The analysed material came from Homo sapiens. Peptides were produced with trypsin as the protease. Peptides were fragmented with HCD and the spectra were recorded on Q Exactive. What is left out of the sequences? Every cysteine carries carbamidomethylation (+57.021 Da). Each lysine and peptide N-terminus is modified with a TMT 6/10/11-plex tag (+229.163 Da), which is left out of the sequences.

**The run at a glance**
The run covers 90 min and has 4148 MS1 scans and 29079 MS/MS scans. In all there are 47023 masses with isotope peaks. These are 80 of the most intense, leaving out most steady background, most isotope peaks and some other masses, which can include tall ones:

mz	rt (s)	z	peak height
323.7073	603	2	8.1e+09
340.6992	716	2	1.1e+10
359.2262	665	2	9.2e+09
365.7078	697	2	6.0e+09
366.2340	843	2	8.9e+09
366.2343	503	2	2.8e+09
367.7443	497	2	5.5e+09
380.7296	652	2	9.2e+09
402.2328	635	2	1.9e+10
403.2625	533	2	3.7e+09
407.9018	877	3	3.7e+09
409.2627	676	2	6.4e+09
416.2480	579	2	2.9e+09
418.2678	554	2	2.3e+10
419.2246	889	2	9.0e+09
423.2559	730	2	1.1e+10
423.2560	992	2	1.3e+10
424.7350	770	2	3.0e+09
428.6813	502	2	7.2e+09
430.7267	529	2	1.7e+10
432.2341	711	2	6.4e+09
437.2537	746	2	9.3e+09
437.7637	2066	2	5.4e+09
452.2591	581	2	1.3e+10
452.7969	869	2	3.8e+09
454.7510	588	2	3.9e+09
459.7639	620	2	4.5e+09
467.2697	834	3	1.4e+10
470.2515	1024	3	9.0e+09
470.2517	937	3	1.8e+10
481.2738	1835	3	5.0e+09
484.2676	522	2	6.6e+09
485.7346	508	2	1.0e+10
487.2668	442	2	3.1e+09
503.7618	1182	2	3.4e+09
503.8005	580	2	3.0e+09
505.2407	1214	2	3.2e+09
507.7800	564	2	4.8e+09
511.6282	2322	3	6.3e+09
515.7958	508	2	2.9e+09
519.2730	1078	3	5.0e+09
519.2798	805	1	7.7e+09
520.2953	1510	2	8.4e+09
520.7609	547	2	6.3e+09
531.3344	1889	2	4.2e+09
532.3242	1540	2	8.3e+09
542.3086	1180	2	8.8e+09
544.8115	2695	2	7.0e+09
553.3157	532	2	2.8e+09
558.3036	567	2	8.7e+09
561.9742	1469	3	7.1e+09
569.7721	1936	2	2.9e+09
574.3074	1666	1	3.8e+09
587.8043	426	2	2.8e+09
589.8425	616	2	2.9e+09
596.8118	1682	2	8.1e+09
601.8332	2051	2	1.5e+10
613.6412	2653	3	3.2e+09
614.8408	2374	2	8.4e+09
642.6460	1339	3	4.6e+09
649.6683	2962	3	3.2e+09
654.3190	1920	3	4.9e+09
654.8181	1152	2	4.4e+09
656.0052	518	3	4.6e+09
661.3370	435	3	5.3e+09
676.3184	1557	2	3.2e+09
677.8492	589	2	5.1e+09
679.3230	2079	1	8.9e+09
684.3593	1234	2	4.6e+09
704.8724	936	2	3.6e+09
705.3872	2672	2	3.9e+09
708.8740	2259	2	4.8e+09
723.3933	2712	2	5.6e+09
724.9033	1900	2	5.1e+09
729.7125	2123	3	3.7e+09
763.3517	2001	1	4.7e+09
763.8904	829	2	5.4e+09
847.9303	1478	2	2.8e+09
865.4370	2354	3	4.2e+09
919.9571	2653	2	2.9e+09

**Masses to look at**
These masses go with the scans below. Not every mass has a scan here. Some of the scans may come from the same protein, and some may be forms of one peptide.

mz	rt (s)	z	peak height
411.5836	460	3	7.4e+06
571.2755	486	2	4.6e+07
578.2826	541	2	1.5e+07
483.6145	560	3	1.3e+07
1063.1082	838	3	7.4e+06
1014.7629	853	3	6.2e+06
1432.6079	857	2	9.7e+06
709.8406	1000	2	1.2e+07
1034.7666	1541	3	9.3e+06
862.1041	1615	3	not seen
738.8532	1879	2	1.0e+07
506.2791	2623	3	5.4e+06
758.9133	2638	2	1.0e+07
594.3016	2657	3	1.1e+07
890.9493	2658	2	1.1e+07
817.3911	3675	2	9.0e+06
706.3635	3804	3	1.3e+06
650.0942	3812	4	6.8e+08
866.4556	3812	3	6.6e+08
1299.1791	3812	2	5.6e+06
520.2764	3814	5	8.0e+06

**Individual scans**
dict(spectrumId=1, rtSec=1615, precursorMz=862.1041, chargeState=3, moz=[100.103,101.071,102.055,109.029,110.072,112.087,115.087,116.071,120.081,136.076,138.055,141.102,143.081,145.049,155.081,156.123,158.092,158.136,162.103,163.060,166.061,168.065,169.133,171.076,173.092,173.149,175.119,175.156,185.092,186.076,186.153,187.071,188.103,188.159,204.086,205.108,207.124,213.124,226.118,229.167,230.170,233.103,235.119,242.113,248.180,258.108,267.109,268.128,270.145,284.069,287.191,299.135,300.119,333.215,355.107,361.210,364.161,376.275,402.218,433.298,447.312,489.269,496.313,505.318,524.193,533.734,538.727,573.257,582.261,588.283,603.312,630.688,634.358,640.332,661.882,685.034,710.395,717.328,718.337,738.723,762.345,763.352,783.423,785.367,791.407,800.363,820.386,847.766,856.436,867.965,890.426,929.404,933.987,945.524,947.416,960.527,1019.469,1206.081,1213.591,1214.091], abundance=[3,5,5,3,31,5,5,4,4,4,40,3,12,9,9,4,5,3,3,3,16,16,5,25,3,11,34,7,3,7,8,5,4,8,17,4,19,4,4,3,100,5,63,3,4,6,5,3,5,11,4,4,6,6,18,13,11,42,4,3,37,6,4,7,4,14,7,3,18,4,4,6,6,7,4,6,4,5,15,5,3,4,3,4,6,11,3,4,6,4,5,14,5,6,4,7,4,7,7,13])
First choice: MQNDTAENETTEKEEK, probability 0.90
Fragment annotation: 101.071 -> imm Q | 102.055 -> imm E | 230.170 -> tag ion | 333.215 -> a1 | 361.210 -> b1 | 376.275 -> y1 | 489.269 -> b2 | 496.313 -> y4^2 | 505.318 -> y2 | 603.312 -> b3 | 634.358 -> y3 | 661.882 -> y7^2 | 718.337 -> b4 | 783.423 -> y9^2 | 856.436 -> precursor-NH3^3 | 890.426 -> b6 | 933.987 -> y12^2 | 1019.469 -> b7

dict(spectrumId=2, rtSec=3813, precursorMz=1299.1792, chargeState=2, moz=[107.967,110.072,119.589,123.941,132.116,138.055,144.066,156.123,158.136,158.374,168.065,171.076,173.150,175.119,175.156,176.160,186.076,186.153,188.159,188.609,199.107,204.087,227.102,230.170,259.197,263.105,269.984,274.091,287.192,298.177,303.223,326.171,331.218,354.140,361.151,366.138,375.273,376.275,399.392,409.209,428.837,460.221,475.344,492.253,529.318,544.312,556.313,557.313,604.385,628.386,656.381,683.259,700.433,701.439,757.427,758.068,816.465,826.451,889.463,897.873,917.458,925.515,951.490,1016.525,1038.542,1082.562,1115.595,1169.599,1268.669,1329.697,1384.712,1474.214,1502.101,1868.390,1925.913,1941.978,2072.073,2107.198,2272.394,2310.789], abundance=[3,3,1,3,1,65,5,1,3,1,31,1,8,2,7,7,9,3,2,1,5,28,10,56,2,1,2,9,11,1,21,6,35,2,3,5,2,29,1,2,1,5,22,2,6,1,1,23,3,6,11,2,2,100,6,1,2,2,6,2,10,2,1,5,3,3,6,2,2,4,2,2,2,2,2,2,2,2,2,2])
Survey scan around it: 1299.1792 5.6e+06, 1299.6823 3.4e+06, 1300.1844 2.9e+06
First choice: TPEVTCVVVDVSHEDPEVK, probability 0.99
Fragment annotation: 110.072 -> imm H | 199.107 -> int(PE-CO) | 227.102 -> int(PE) | 230.170 -> tag ion | 303.223 -> a1 | 326.171 -> int(PEV) | 331.218 -> b1 | 354.140 -> int(SHE) | 361.151 -> int(VTC) | 376.275 -> y1 | 460.221 -> int(VTCV) | 475.344 -> y2 | 529.318 -> a3 | 557.313 -> b3 | 604.385 -> y3 | 628.386 -> a4 | 656.381 -> b4 | 701.439 -> y4 | 757.427 -> b5 | 816.465 -> y5 | 889.463 -> a6 | 917.458 -> b6 | 1016.525 -> b7 | 1082.562 -> y7 | 1115.595 -> b8 | 1169.599 -> y8 | 1268.669 -> y9 | 1329.697 -> b10 | 1941.978 -> y15

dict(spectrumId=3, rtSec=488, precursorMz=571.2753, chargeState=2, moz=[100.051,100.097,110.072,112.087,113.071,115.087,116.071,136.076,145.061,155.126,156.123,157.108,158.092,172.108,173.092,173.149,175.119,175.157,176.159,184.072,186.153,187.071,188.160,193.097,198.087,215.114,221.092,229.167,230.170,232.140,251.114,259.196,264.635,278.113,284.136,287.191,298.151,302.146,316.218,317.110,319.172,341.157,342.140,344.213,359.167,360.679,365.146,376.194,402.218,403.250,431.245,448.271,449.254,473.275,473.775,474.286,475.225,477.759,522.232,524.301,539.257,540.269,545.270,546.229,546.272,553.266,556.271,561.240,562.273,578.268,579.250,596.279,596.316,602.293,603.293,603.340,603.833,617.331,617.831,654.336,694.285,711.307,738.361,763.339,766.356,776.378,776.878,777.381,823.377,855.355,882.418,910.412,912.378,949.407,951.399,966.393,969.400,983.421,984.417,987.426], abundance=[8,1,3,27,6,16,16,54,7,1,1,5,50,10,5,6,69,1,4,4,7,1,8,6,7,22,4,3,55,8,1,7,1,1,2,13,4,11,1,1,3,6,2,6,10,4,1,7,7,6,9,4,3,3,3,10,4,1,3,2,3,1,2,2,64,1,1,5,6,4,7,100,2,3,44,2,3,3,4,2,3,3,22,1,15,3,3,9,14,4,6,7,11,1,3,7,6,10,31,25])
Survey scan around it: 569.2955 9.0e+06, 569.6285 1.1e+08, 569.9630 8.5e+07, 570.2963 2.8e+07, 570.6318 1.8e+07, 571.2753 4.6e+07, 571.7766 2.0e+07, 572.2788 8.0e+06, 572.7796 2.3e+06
First choice: GGSDGYGSGR, probability 0.99
Fragment annotation: 112.087 -> imm R-NH3 | 136.076 -> imm Y | 145.061 -> int(GS) | 157.108 -> y1-H2O | 158.092 -> y1-NH3 | 175.119 -> y1 | 193.097 -> int(GY-CO) | 215.114 -> y2-NH3 | 221.092 -> int(GY) | 230.170 -> tag ion | 232.140 -> y2 | 259.196 -> a1 | 278.113 -> int(GYG) | 287.191 -> b1 | 302.146 -> y3-NH3 | 316.218 -> a2 | 317.110 -> int(GSDG) | 319.172 -> y3 | 344.213 -> b2 | 359.167 -> y4-NH3 | 365.146 -> int(GYGS) | 376.194 -> y4 | 403.250 -> a3 | 431.245 -> b3 | 522.232 -> y5-NH3 | 539.257 -> y5 | 546.272 -> b4 | 562.273 -> precursor-H2O^2 | 578.268 -> y6-H2O | 579.250 -> y6-NH3 | 596.279 -> y6 | 603.293 -> b5 | 694.285 -> y7-NH3 | 711.307 -> y7 | 738.361 -> a6 | 766.356 -> b6 | 823.377 -> b7 | 855.355 -> y9 | 882.418 -> a8 | 910.412 -> b8

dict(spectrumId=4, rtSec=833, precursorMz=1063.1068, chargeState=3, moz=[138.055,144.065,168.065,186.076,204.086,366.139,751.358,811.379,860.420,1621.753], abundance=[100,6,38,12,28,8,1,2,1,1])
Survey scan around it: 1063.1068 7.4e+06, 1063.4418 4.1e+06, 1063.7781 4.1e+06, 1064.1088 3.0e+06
First choice: unidentified

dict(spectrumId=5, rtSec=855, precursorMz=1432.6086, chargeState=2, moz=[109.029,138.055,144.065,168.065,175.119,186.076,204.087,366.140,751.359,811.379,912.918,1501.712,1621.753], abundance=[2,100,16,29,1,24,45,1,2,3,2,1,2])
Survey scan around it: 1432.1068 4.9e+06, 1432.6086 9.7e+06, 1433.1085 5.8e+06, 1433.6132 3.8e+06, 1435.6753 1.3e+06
First choice: no reliable match

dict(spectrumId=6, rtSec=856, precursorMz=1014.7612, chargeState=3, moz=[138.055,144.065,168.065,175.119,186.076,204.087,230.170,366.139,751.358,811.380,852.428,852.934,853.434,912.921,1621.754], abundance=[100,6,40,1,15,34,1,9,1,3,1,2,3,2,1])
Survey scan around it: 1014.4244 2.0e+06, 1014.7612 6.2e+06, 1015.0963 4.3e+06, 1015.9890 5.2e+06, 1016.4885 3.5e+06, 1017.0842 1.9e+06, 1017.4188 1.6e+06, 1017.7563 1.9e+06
First choice: no confident match

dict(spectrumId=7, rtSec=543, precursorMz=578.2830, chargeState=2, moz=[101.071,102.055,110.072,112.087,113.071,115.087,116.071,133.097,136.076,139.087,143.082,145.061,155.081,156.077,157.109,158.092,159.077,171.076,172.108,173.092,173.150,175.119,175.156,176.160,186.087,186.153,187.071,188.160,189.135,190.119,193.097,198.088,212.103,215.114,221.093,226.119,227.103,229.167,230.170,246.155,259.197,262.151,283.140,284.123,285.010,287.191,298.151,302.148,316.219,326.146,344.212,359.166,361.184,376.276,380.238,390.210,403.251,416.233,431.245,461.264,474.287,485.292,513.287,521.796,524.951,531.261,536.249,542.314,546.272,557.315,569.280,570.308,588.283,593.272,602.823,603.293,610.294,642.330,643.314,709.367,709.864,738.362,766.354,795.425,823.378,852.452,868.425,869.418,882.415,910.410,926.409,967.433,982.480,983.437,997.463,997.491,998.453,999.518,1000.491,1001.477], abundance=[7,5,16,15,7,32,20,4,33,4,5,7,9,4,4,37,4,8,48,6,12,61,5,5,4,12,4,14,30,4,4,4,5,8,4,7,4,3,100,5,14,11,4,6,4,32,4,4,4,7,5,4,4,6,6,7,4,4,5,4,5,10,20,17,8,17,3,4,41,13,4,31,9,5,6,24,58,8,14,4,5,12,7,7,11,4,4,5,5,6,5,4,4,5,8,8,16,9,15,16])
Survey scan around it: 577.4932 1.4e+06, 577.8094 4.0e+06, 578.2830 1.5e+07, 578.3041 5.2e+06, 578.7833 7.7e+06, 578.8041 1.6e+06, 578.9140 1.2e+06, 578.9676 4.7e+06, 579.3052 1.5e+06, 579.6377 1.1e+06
Relative to scan 3, the neutral mass is about 14.02 Da heavier. Recurring here: that scan's b1, b2, b3, b4, b5, b6, b7 and b8. Shifted by that mass: scan 3's y1 to 189.135, y2 to 246.155, y4 to 390.210, y6 to 610.294.
First choice: GGSDGYGSGR[+14.0157], probability 0.90
Fragment annotation: 136.076 -> imm Y | 172.108 -> y1-NH3 | 189.135 -> y1 | 230.170 -> tag ion | 246.155 -> y2 | 259.197 -> a1 | 287.191 -> b1 | 316.219 -> a2 | 344.212 -> b2 | 390.210 -> y4 | 403.251 -> a3 | 431.245 -> b3 | 536.249 -> y5-NH3 | 546.272 -> b4 | 569.280 -> precursor-H2O^2 | 593.272 -> y6-NH3 | 603.293 -> b5 | 610.294 -> y6 | 738.362 -> a6 | 766.354 -> b6 | 823.378 -> b7 | 882.415 -> a8 | 910.410 -> b8 | 967.433 -> b9

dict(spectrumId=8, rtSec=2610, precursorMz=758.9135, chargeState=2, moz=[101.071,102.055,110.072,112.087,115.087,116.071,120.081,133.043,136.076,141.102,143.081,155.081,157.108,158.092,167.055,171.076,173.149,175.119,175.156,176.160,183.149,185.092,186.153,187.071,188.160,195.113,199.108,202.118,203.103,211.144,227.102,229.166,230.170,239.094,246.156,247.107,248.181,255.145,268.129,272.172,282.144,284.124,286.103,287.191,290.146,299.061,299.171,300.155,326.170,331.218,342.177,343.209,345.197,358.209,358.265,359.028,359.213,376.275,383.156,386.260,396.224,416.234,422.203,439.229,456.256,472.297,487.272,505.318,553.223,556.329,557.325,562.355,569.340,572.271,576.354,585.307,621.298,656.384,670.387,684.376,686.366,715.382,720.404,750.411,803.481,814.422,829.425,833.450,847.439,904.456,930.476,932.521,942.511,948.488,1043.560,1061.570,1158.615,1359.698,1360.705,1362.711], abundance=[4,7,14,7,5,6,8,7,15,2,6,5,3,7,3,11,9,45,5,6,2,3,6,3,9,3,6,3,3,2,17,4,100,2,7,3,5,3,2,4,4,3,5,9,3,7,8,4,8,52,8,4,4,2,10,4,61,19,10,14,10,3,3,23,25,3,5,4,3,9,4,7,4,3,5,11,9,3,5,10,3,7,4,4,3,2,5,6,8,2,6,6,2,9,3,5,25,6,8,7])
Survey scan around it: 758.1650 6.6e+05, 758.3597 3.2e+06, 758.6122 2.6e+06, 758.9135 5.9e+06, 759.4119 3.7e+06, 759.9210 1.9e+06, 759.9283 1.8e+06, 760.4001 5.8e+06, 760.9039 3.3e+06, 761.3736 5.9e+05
First choice: EPQ[+0.9840]VYTLPPSR, probability 0.80
Fragment annotation: 102.055 -> imm E | 112.087 -> imm R-NH3 | 136.076 -> imm Y | 157.108 -> y1-H2O | 158.092 -> y1-NH3 | 175.119 -> y1 | 230.170 -> tag ion | 282.144 -> int(PPS) | 326.170 -> int(PQ[+0.9840]V) | 331.218 -> a1 | 342.177 -> y3-NH3 | 359.213 -> b1 | 439.229 -> y4-NH3 | 456.256 -> y4 | 569.340 -> y5 | 585.307 -> b3 | 656.384 -> a4 | 670.387 -> y6 | 684.376 -> b4 | 829.425 -> b5-H2O | 833.450 -> y7 | 847.439 -> b5 | 930.476 -> b6-H2O | 932.521 -> y8 | 948.488 -> b6 | 1043.560 -> b7-H2O | 1061.570 -> b7 | 1158.615 -> b8

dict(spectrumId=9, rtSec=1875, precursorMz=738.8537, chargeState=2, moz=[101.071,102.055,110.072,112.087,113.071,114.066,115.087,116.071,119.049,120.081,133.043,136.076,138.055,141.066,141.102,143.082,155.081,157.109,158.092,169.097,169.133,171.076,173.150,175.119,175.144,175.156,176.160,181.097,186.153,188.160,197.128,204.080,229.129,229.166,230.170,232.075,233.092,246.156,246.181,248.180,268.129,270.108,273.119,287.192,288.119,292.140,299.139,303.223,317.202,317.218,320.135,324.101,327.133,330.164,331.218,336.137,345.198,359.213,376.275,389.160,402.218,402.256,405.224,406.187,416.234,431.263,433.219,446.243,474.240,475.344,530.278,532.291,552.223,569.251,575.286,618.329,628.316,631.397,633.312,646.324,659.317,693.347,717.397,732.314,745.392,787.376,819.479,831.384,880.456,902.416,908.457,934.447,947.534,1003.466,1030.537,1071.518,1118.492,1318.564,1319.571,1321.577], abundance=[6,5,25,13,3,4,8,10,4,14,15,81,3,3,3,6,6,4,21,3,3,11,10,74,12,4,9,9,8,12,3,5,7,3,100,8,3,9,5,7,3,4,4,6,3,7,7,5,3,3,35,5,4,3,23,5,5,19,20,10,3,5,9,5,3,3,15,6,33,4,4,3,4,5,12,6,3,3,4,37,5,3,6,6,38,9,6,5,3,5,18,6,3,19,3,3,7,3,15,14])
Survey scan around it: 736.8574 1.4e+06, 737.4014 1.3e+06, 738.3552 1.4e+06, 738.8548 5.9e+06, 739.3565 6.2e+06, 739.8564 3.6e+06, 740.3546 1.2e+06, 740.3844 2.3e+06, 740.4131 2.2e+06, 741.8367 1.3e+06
First choice: EDTAVYYCAR, probability 0.99
Fragment annotation: 102.055 -> imm E | 112.087 -> imm R-NH3 | 133.043 -> imm C(cam) | 136.076 -> imm Y | 157.109 -> y1-H2O | 158.092 -> y1-NH3 | 175.119 -> y1 | 204.080 -> int(CA-CO) | 229.129 -> y2-NH3 | 230.170 -> tag ion | 232.075 -> int(CA) | 246.156 -> y2 | 270.108 -> int(DTA-H2O) | 288.119 -> int(DTA) | 299.139 -> int(YY-CO) | 324.101 -> int(YC) | 327.133 -> int(YY) | 331.218 -> a1 | 359.213 -> b1 | 389.160 -> y3-NH3 | 406.187 -> y3 | 446.243 -> a2 | 474.240 -> b2 | 552.223 -> y4-NH3 | 569.251 -> y4 | 575.286 -> b3 | 618.329 -> a4 | 628.316 -> b4-H2O | 646.324 -> b4 | 717.397 -> a5 | 732.314 -> y5 | 745.392 -> b5 | 831.384 -> y6 | 880.456 -> a6 | 902.416 -> y7 | 908.457 -> b6 | 1003.466 -> y8 | 1071.518 -> b7 | 1118.492 -> y9

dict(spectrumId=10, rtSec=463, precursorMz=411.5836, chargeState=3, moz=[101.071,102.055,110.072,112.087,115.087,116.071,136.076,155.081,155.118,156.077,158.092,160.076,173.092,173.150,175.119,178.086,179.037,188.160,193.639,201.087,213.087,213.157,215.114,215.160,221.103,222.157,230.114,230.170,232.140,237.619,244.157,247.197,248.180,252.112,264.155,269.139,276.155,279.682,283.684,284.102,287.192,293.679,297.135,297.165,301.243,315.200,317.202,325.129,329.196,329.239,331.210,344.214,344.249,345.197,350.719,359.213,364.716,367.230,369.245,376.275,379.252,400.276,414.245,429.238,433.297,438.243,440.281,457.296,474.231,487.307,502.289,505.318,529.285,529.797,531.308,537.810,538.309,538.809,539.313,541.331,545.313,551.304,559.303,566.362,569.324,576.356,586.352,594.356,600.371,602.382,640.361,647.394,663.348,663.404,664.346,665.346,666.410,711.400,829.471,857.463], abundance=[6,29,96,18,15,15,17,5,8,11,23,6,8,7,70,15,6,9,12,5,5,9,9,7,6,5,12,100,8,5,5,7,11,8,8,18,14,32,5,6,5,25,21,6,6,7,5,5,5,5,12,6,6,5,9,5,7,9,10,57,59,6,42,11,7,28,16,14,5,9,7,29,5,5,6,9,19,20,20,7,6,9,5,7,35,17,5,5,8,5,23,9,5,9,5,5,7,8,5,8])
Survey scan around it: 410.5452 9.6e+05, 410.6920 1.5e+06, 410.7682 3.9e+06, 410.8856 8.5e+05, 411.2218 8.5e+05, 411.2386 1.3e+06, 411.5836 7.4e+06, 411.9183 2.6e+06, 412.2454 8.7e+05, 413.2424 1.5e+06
First choice: RAEAAEK, probability 0.95
Fragment annotation: 102.055 -> imm E | 112.087 -> imm R-NH3 | 193.639 -> b1^2 | 230.170 -> tag ion | 244.157 -> y2-H2O^2 | 293.679 -> b3^2 | 329.196 -> b4^2 | 364.716 -> b5^2 | 376.275 -> y1 | 429.238 -> b6^2 | 440.281 -> b2-NH3 | 487.307 -> y2-H2O | 505.318 -> y2 | 569.324 -> b3-NH3 | 576.356 -> y3 | 586.352 -> b3 | 640.361 -> b4-NH3 | 647.394 -> y4 | 711.400 -> b5-NH3 | 829.471 -> a6 | 857.463 -> b6

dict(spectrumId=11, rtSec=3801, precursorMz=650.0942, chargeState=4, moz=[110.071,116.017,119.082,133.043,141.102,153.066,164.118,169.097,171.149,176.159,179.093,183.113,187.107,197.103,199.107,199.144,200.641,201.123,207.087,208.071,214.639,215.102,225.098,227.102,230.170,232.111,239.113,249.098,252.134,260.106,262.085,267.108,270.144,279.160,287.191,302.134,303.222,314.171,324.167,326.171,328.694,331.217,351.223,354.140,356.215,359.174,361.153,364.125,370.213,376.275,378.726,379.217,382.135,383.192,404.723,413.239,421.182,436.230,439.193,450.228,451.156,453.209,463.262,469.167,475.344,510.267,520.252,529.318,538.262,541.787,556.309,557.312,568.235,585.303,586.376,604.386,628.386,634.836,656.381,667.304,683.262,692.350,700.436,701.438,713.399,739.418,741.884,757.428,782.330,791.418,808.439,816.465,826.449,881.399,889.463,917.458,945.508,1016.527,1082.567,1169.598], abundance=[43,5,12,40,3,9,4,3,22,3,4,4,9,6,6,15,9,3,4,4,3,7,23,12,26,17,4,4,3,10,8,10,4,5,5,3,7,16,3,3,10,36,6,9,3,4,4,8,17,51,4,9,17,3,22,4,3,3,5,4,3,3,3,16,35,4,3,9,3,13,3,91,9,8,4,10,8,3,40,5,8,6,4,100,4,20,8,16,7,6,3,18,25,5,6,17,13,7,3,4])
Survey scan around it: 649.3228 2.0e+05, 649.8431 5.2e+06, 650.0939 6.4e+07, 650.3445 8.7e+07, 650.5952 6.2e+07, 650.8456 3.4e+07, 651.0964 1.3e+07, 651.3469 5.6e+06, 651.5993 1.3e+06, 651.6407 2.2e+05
Same neutral mass as scan 2, in a different charge state and at about the same time. Recurring here: scan 2's b7, y1, y2, y3, y4, y5, y7 and y8.
First choice: TPEVTCVVVDVSHEDPEVK, probability 0.99
Fragment annotation: 110.071 -> imm H | 133.043 -> imm C(cam) | 169.097 -> int(VS-H2O) | 171.149 -> int(VV-CO) | 183.113 -> int(VT-H2O) | 187.107 -> int(VS) | 197.103 -> int(SH-CO) | 199.107 -> int(PE-CO) | 199.144 -> int(VV) | 201.123 -> int(VT) | 207.087 -> int(SH-H2O) | 215.102 -> int(VD) | 225.098 -> int(SH) | 227.102 -> int(PE) | 230.170 -> tag ion | 232.111 -> int(CV-CO) | 239.113 -> int(HE-CO) | 249.098 -> int(HE-H2O) | 260.106 -> int(CV) | 262.085 -> int(TC) | 267.108 -> int(HE) | 302.134 -> int(DVS) | 303.222 -> a1 | 314.171 -> int(VVD) | 324.167 -> int(VSH) | 326.171 -> int(PEV) | 331.217 -> b1 | 351.223 -> y4^2 | 354.140 -> int(SHE) | 359.174 -> int(CVV) | 361.153 -> int(VTC) | 364.125 -> int(HED-H2O) | 376.275 -> y1 | 382.135 -> int(HED) | 413.239 -> int(VVVD) | 439.193 -> int(DVSH) | 453.209 -> int(VSHE) | 469.167 -> int(SHED) | 475.344 -> y2 | 529.318 -> a3 | 541.787 -> y7^2 | 557.312 -> b3 | 585.303 -> y8^2 | 586.376 -> y3-H2O | 604.386 -> y3 | 628.386 -> a4 | 634.836 -> y9^2 | 656.381 -> b4 | 692.350 -> y10^2 | 701.438 -> y4 | 739.418 -> b5-H2O | 741.884 -> y11^2 | 757.428 -> b5 | 791.418 -> y12^2 | 816.465 -> y5 | 889.463 -> a6 | 917.458 -> b6 | 945.508 -> y6 | 1016.527 -> b7 | 1082.567 -> y7 | 1169.598 -> y8

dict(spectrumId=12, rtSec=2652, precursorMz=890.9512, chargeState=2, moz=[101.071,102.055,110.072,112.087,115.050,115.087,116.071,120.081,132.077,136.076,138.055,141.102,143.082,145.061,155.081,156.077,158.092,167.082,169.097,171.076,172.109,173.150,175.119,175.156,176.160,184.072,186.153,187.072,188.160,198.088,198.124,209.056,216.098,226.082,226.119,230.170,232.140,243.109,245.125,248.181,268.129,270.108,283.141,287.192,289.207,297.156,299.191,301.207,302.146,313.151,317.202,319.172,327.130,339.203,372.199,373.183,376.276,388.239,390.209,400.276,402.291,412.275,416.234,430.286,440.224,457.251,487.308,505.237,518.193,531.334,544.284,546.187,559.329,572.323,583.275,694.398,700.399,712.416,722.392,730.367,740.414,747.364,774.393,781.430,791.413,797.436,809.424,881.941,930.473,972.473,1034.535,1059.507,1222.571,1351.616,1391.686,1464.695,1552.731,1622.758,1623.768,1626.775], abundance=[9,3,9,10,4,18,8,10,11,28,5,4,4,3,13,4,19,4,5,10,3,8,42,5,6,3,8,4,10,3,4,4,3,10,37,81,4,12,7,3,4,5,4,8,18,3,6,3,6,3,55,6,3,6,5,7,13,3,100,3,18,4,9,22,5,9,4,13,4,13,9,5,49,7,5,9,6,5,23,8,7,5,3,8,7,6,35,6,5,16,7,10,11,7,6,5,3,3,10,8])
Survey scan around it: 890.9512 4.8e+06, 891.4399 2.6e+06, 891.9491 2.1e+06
First choice: SIEYSPQLEDAGSR, probability 0.99
Fragment annotation: 101.071 -> imm Q | 102.055 -> imm E | 112.087 -> imm R-NH3 | 136.076 -> imm Y | 145.061 -> int(GS) | 158.092 -> y1-NH3 | 175.119 -> y1 | 187.072 -> int(DA) | 198.088 -> int(AGS-H2O) | 198.124 -> int(PQ-CO) | 216.098 -> int(AGS) | 226.119 -> int(PQ) | 230.170 -> tag ion | 245.125 -> y2-NH3 | 289.207 -> a1 | 302.146 -> y3-NH3 | 313.151 -> int(SPQ) | 317.202 -> b1 | 319.172 -> y3 | 339.203 -> int(PQL) | 372.199 -> y4-H2O | 373.183 -> y4-NH3 | 390.209 -> y4 | 402.291 -> a2 | 412.275 -> b2-H2O | 430.286 -> b2 | 505.237 -> y5 | 531.334 -> a3 | 559.329 -> b3 | 583.275 -> int(PQLED) | 694.398 -> a4 | 722.392 -> b4 | 747.364 -> y7 | 781.430 -> a5 | 791.413 -> b5-H2O | 809.424 -> b5 | 881.941 -> precursor-H2O^2 | 972.473 -> y9 | 1034.535 -> b7 | 1059.507 -> y10 | 1222.571 -> y11 | 1351.616 -> y12 | 1391.686 -> b10 | 1464.695 -> y13

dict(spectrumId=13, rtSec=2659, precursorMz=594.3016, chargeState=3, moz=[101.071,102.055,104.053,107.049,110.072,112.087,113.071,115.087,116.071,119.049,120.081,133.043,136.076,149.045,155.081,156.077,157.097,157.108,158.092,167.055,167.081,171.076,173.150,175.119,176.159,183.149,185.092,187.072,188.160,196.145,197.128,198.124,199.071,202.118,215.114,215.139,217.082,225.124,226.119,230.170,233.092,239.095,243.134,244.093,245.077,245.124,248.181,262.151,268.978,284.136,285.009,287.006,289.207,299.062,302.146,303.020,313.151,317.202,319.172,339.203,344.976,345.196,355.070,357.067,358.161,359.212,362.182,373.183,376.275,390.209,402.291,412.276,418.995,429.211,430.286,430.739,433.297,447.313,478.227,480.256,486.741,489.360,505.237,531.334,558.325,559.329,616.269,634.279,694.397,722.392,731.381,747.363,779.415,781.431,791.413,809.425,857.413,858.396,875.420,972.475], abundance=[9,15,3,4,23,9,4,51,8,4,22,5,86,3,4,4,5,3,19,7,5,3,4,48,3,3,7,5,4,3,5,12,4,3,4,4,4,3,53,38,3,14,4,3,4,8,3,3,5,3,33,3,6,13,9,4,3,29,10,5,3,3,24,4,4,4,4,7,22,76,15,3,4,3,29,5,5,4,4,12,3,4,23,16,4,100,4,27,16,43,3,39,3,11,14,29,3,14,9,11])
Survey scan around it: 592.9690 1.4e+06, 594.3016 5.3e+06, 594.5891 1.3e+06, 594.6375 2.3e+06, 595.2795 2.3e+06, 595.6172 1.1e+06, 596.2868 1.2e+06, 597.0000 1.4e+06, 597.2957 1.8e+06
The same neutral mass as scan 12, in a different charge state and at about the same time. The peaks in common include that scan's b4, b5, y1, y3, y4, y5, y7 and y9.
First choice: SIEYSPQLEDAGSR, probability 0.99
Fragment annotation: 101.071 -> imm Q | 102.055 -> imm E | 112.087 -> imm R-NH3 | 136.076 -> imm Y | 157.097 -> int(SP-CO) | 157.108 -> y1-H2O | 158.092 -> y1-NH3 | 167.081 -> int(SP-H2O) | 175.119 -> y1 | 185.092 -> int(SP) | 187.072 -> int(DA) | 198.124 -> int(PQ-CO) | 215.139 -> int(IE-CO) | 217.082 -> int(ED-CO) | 225.124 -> int(IE-H2O) | 226.119 -> int(PQ) | 230.170 -> tag ion | 243.134 -> int(IE) | 244.093 -> int(DAG) | 245.077 -> int(ED) | 245.124 -> y2-NH3 | 262.151 -> y2 | 289.207 -> a1 | 302.146 -> y3-NH3 | 313.151 -> int(SPQ) | 317.202 -> b1 | 319.172 -> y3 | 339.203 -> int(PQL) | 358.161 -> int(LED) | 373.183 -> y4-NH3 | 390.209 -> y4 | 402.291 -> a2 | 412.276 -> b2-H2O | 429.211 -> y8-H2O^2 | 430.286 -> b2 | 478.227 -> y9-NH3^2 | 486.741 -> y9^2 | 505.237 -> y5 | 531.334 -> a3 | 559.329 -> b3 | 616.269 -> y6-H2O | 634.279 -> y6 | 694.397 -> a4 | 722.392 -> b4 | 747.363 -> y7 | 781.431 -> a5 | 791.413 -> b5-H2O | 809.425 -> b5 | 857.413 -> y8-H2O | 858.396 -> y8-NH3 | 875.420 -> y8 | 972.475 -> y9

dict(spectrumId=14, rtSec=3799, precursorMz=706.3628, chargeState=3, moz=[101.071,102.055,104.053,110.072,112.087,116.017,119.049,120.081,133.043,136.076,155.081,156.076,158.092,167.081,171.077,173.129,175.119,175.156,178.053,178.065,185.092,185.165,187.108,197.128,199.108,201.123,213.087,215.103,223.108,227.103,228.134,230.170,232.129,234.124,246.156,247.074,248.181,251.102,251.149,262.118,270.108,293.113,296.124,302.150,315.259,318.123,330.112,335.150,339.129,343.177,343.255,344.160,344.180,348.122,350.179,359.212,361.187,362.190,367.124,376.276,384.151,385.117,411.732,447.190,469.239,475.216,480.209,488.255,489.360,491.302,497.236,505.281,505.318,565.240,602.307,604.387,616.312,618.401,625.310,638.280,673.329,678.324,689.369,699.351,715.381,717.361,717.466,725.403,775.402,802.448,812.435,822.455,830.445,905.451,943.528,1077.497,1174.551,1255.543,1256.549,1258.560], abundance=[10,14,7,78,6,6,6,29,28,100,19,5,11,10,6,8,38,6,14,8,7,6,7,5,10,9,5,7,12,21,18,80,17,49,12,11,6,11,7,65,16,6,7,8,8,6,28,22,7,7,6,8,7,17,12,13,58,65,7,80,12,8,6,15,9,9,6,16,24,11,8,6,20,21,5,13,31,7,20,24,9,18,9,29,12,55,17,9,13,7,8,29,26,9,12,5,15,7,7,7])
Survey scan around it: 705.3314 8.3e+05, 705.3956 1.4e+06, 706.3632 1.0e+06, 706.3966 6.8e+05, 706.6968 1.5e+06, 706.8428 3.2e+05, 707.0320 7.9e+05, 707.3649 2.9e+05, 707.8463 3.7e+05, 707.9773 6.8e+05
First choice: EEQTILPGDNLITECR, probability 0.99
Fragment annotation: 101.071 -> imm Q | 102.055 -> imm E | 112.087 -> imm R-NH3 | 133.043 -> imm C(cam) | 158.092 -> y1-NH3 | 175.119 -> y1 | 230.170 -> tag ion | 318.123 -> y2-NH3 | 335.150 -> y2 | 359.212 -> b1 | 488.255 -> b2 | 565.240 -> y4 | 616.312 -> b3 | 678.324 -> y5 | 689.369 -> a4 | 699.351 -> b4-H2O | 717.361 -> b4 | 802.448 -> a5 | 812.435 -> b5-H2O | 830.445 -> b5 | 905.451 -> y7 | 943.528 -> b6 | 1077.497 -> y9 | 1174.551 -> y10

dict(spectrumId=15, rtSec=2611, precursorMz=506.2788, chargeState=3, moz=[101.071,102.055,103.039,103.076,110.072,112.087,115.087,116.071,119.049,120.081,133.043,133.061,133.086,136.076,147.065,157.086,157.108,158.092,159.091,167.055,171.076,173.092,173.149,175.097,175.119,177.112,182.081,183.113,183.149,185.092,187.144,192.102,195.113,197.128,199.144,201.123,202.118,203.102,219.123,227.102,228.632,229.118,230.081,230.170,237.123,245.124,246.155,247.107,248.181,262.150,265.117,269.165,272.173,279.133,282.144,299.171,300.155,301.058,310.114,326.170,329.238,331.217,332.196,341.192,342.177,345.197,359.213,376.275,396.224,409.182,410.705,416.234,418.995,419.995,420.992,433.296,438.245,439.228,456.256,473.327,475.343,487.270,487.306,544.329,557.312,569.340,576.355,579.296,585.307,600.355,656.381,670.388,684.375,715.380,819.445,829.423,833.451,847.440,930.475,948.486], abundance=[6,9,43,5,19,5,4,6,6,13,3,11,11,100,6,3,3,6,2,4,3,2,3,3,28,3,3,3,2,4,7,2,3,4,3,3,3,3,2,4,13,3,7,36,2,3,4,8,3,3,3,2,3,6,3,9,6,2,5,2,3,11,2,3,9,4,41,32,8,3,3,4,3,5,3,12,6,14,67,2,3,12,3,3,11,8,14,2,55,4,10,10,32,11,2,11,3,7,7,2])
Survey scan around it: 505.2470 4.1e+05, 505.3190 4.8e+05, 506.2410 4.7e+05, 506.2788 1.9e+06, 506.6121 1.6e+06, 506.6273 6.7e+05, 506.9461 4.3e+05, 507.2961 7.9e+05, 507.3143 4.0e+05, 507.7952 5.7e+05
First choice: EPQ[+0.9840]VYTLPPSR, probability 0.98
Fragment annotation: 102.055 -> imm E | 112.087 -> imm R-NH3 | 136.076 -> imm Y | 157.108 -> y1-H2O | 158.092 -> y1-NH3 | 175.119 -> y1 | 185.092 -> int(PS) | 195.113 -> int(PP) | 201.123 -> int(Q[+0.9840]V-CO) | 227.102 -> int(PQ[+0.9840]) | 228.632 -> y4^2 | 229.118 -> int(Q[+0.9840]V) | 230.170 -> tag ion | 237.123 -> int(YT-CO) | 245.124 -> y2-NH3 | 247.107 -> int(YT-H2O) | 262.150 -> y2 | 265.117 -> int(YT) | 282.144 -> int(PPS) | 326.170 -> int(PQ[+0.9840]V) | 331.217 -> a1 | 341.192 -> y3-H2O | 342.177 -> y3-NH3 | 359.213 -> b1 | 438.245 -> y4-H2O | 439.228 -> y4-NH3 | 456.256 -> y4 | 557.312 -> a3 | 569.340 -> y5 | 585.307 -> b3 | 656.381 -> a4 | 670.388 -> y6 | 684.375 -> b4 | 819.445 -> a5 | 829.423 -> b5-H2O | 833.451 -> y7 | 847.440 -> b5 | 930.475 -> b6-H2O | 948.486 -> b6

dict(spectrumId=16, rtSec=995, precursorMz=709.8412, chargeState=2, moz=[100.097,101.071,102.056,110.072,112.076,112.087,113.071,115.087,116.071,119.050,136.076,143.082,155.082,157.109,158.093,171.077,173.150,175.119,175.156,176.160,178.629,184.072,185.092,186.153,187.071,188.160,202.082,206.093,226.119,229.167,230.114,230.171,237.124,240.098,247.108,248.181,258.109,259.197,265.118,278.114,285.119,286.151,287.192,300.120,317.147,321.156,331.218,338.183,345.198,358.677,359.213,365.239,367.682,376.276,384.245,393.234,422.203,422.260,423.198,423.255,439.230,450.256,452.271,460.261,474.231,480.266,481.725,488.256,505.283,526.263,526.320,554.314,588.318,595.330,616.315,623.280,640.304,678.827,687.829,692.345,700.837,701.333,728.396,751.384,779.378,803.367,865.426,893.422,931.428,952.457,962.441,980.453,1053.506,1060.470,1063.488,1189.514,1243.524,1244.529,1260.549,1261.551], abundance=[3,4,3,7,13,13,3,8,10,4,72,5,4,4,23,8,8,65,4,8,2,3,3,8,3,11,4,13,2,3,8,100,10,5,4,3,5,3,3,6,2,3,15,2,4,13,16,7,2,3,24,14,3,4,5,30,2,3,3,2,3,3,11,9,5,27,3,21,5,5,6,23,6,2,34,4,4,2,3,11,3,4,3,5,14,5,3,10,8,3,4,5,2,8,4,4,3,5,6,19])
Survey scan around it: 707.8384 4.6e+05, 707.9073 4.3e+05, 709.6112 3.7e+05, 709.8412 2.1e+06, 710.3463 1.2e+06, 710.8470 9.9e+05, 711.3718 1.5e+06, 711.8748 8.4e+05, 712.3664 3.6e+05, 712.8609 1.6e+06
First choice: EEQYNSTYR, probability 0.99
Fragment annotation: 101.071 -> imm Q | 102.056 -> imm E | 112.087 -> imm R-NH3 | 136.076 -> imm Y | 157.109 -> y1-H2O | 158.093 -> y1-NH3 | 175.119 -> y1 | 184.072 -> int(NS-H2O) | 202.082 -> int(NS) | 230.114 -> int(EQ-CO) | 230.171 -> tag ion | 237.124 -> int(TY-CO) | 240.098 -> int(EQ-H2O) | 247.108 -> int(TY-H2O) | 258.109 -> int(EQ) | 265.118 -> int(TY) | 278.114 -> int(YN) | 321.156 -> y2-NH3 | 331.218 -> a1 | 338.183 -> y2 | 359.213 -> b1 | 422.203 -> y3-NH3 | 439.230 -> y3 | 460.261 -> a2 | 488.256 -> b2 | 526.263 -> y4 | 588.318 -> a3 | 616.315 -> b3 | 623.280 -> y5-NH3 | 640.304 -> y5 | 700.837 -> precursor-H2O^2 | 701.333 -> precursor-NH3^2 | 751.384 -> a4 | 779.378 -> b4 | 803.367 -> y6 | 865.426 -> a5 | 893.422 -> b5 | 931.428 -> y7 | 952.457 -> a6 | 962.441 -> b6-H2O | 980.453 -> b6 | 1060.470 -> y8 | 1063.488 -> b7-H2O

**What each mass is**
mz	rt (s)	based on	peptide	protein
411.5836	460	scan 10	RAEAAEK	CALD1 (or a close relative)
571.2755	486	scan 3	GGSDGYGSGR	HNRNPA2B1
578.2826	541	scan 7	GGSDGYGSGR[+14.0157]	HNRNPA2B1
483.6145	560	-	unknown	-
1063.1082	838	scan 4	unknown	-
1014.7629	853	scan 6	unknown	-
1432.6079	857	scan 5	unknown	-
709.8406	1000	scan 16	EEQYNSTYR	Immunoglobulin gamma-1 heavy chain (P0DOX5) (or a close relative)
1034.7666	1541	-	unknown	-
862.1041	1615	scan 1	MQNDTAENETTEKEEK	CALD1
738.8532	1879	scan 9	EDTAVYYCAR	Immunoglobulin gamma-1 heavy chain (P0DOX5) (or a close relative)
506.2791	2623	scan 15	EPQ[+0.9840]VYTLPPSR	Immunoglobulin gamma-1 heavy chain (P0DOX5) (or a close relative)
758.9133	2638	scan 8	EPQ[+0.9840]VYTLPPSR (uncertain)	Immunoglobulin gamma-1 heavy chain (P0DOX5) (or a close relative), if the peptide is right
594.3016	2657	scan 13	SIEYSPQLEDAGSR	HSPG2
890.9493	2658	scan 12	SIEYSPQLEDAGSR	HSPG2
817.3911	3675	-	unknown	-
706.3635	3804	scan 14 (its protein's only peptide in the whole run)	EEQTILPGDNLITECR	MOXD1 (rests on one peptide)
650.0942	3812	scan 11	TPEVTCVVVDVSHEDPEVK	Immunoglobulin gamma-1 heavy chain (P0DOX5) (or a close relative)
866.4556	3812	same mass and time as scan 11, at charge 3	TPEVTCVVVDVSHEDPEVK	Immunoglobulin gamma-1 heavy chain (P0DOX5) (or a close relative)
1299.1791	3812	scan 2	TPEVTCVVVDVSHEDPEVK	Immunoglobulin gamma-1 heavy chain (P0DOX5) (or a close relative)
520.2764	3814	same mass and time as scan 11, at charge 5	TPEVTCVVVDVSHEDPEVK	Immunoglobulin gamma-1 heavy chain (P0DOX5) (or a close relative)

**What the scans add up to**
- Scans 1 and 10: 2 peptides of Caldesmon (CALD1, Q05682). These scans cover residues 137-152 and 612-618 of its 793 residues. 1 of the peptides could also come from a close relative.
- Scans 2, 9, 11, 15 and 16: 4 peptides of Immunoglobulin gamma-1 heavy chain (P0DOX5). These scans cover residues 89-98, 258-276, 295-303 and 347-357 of its 449 residues. Each could also come from a close relative. Scan 8 may belong here too.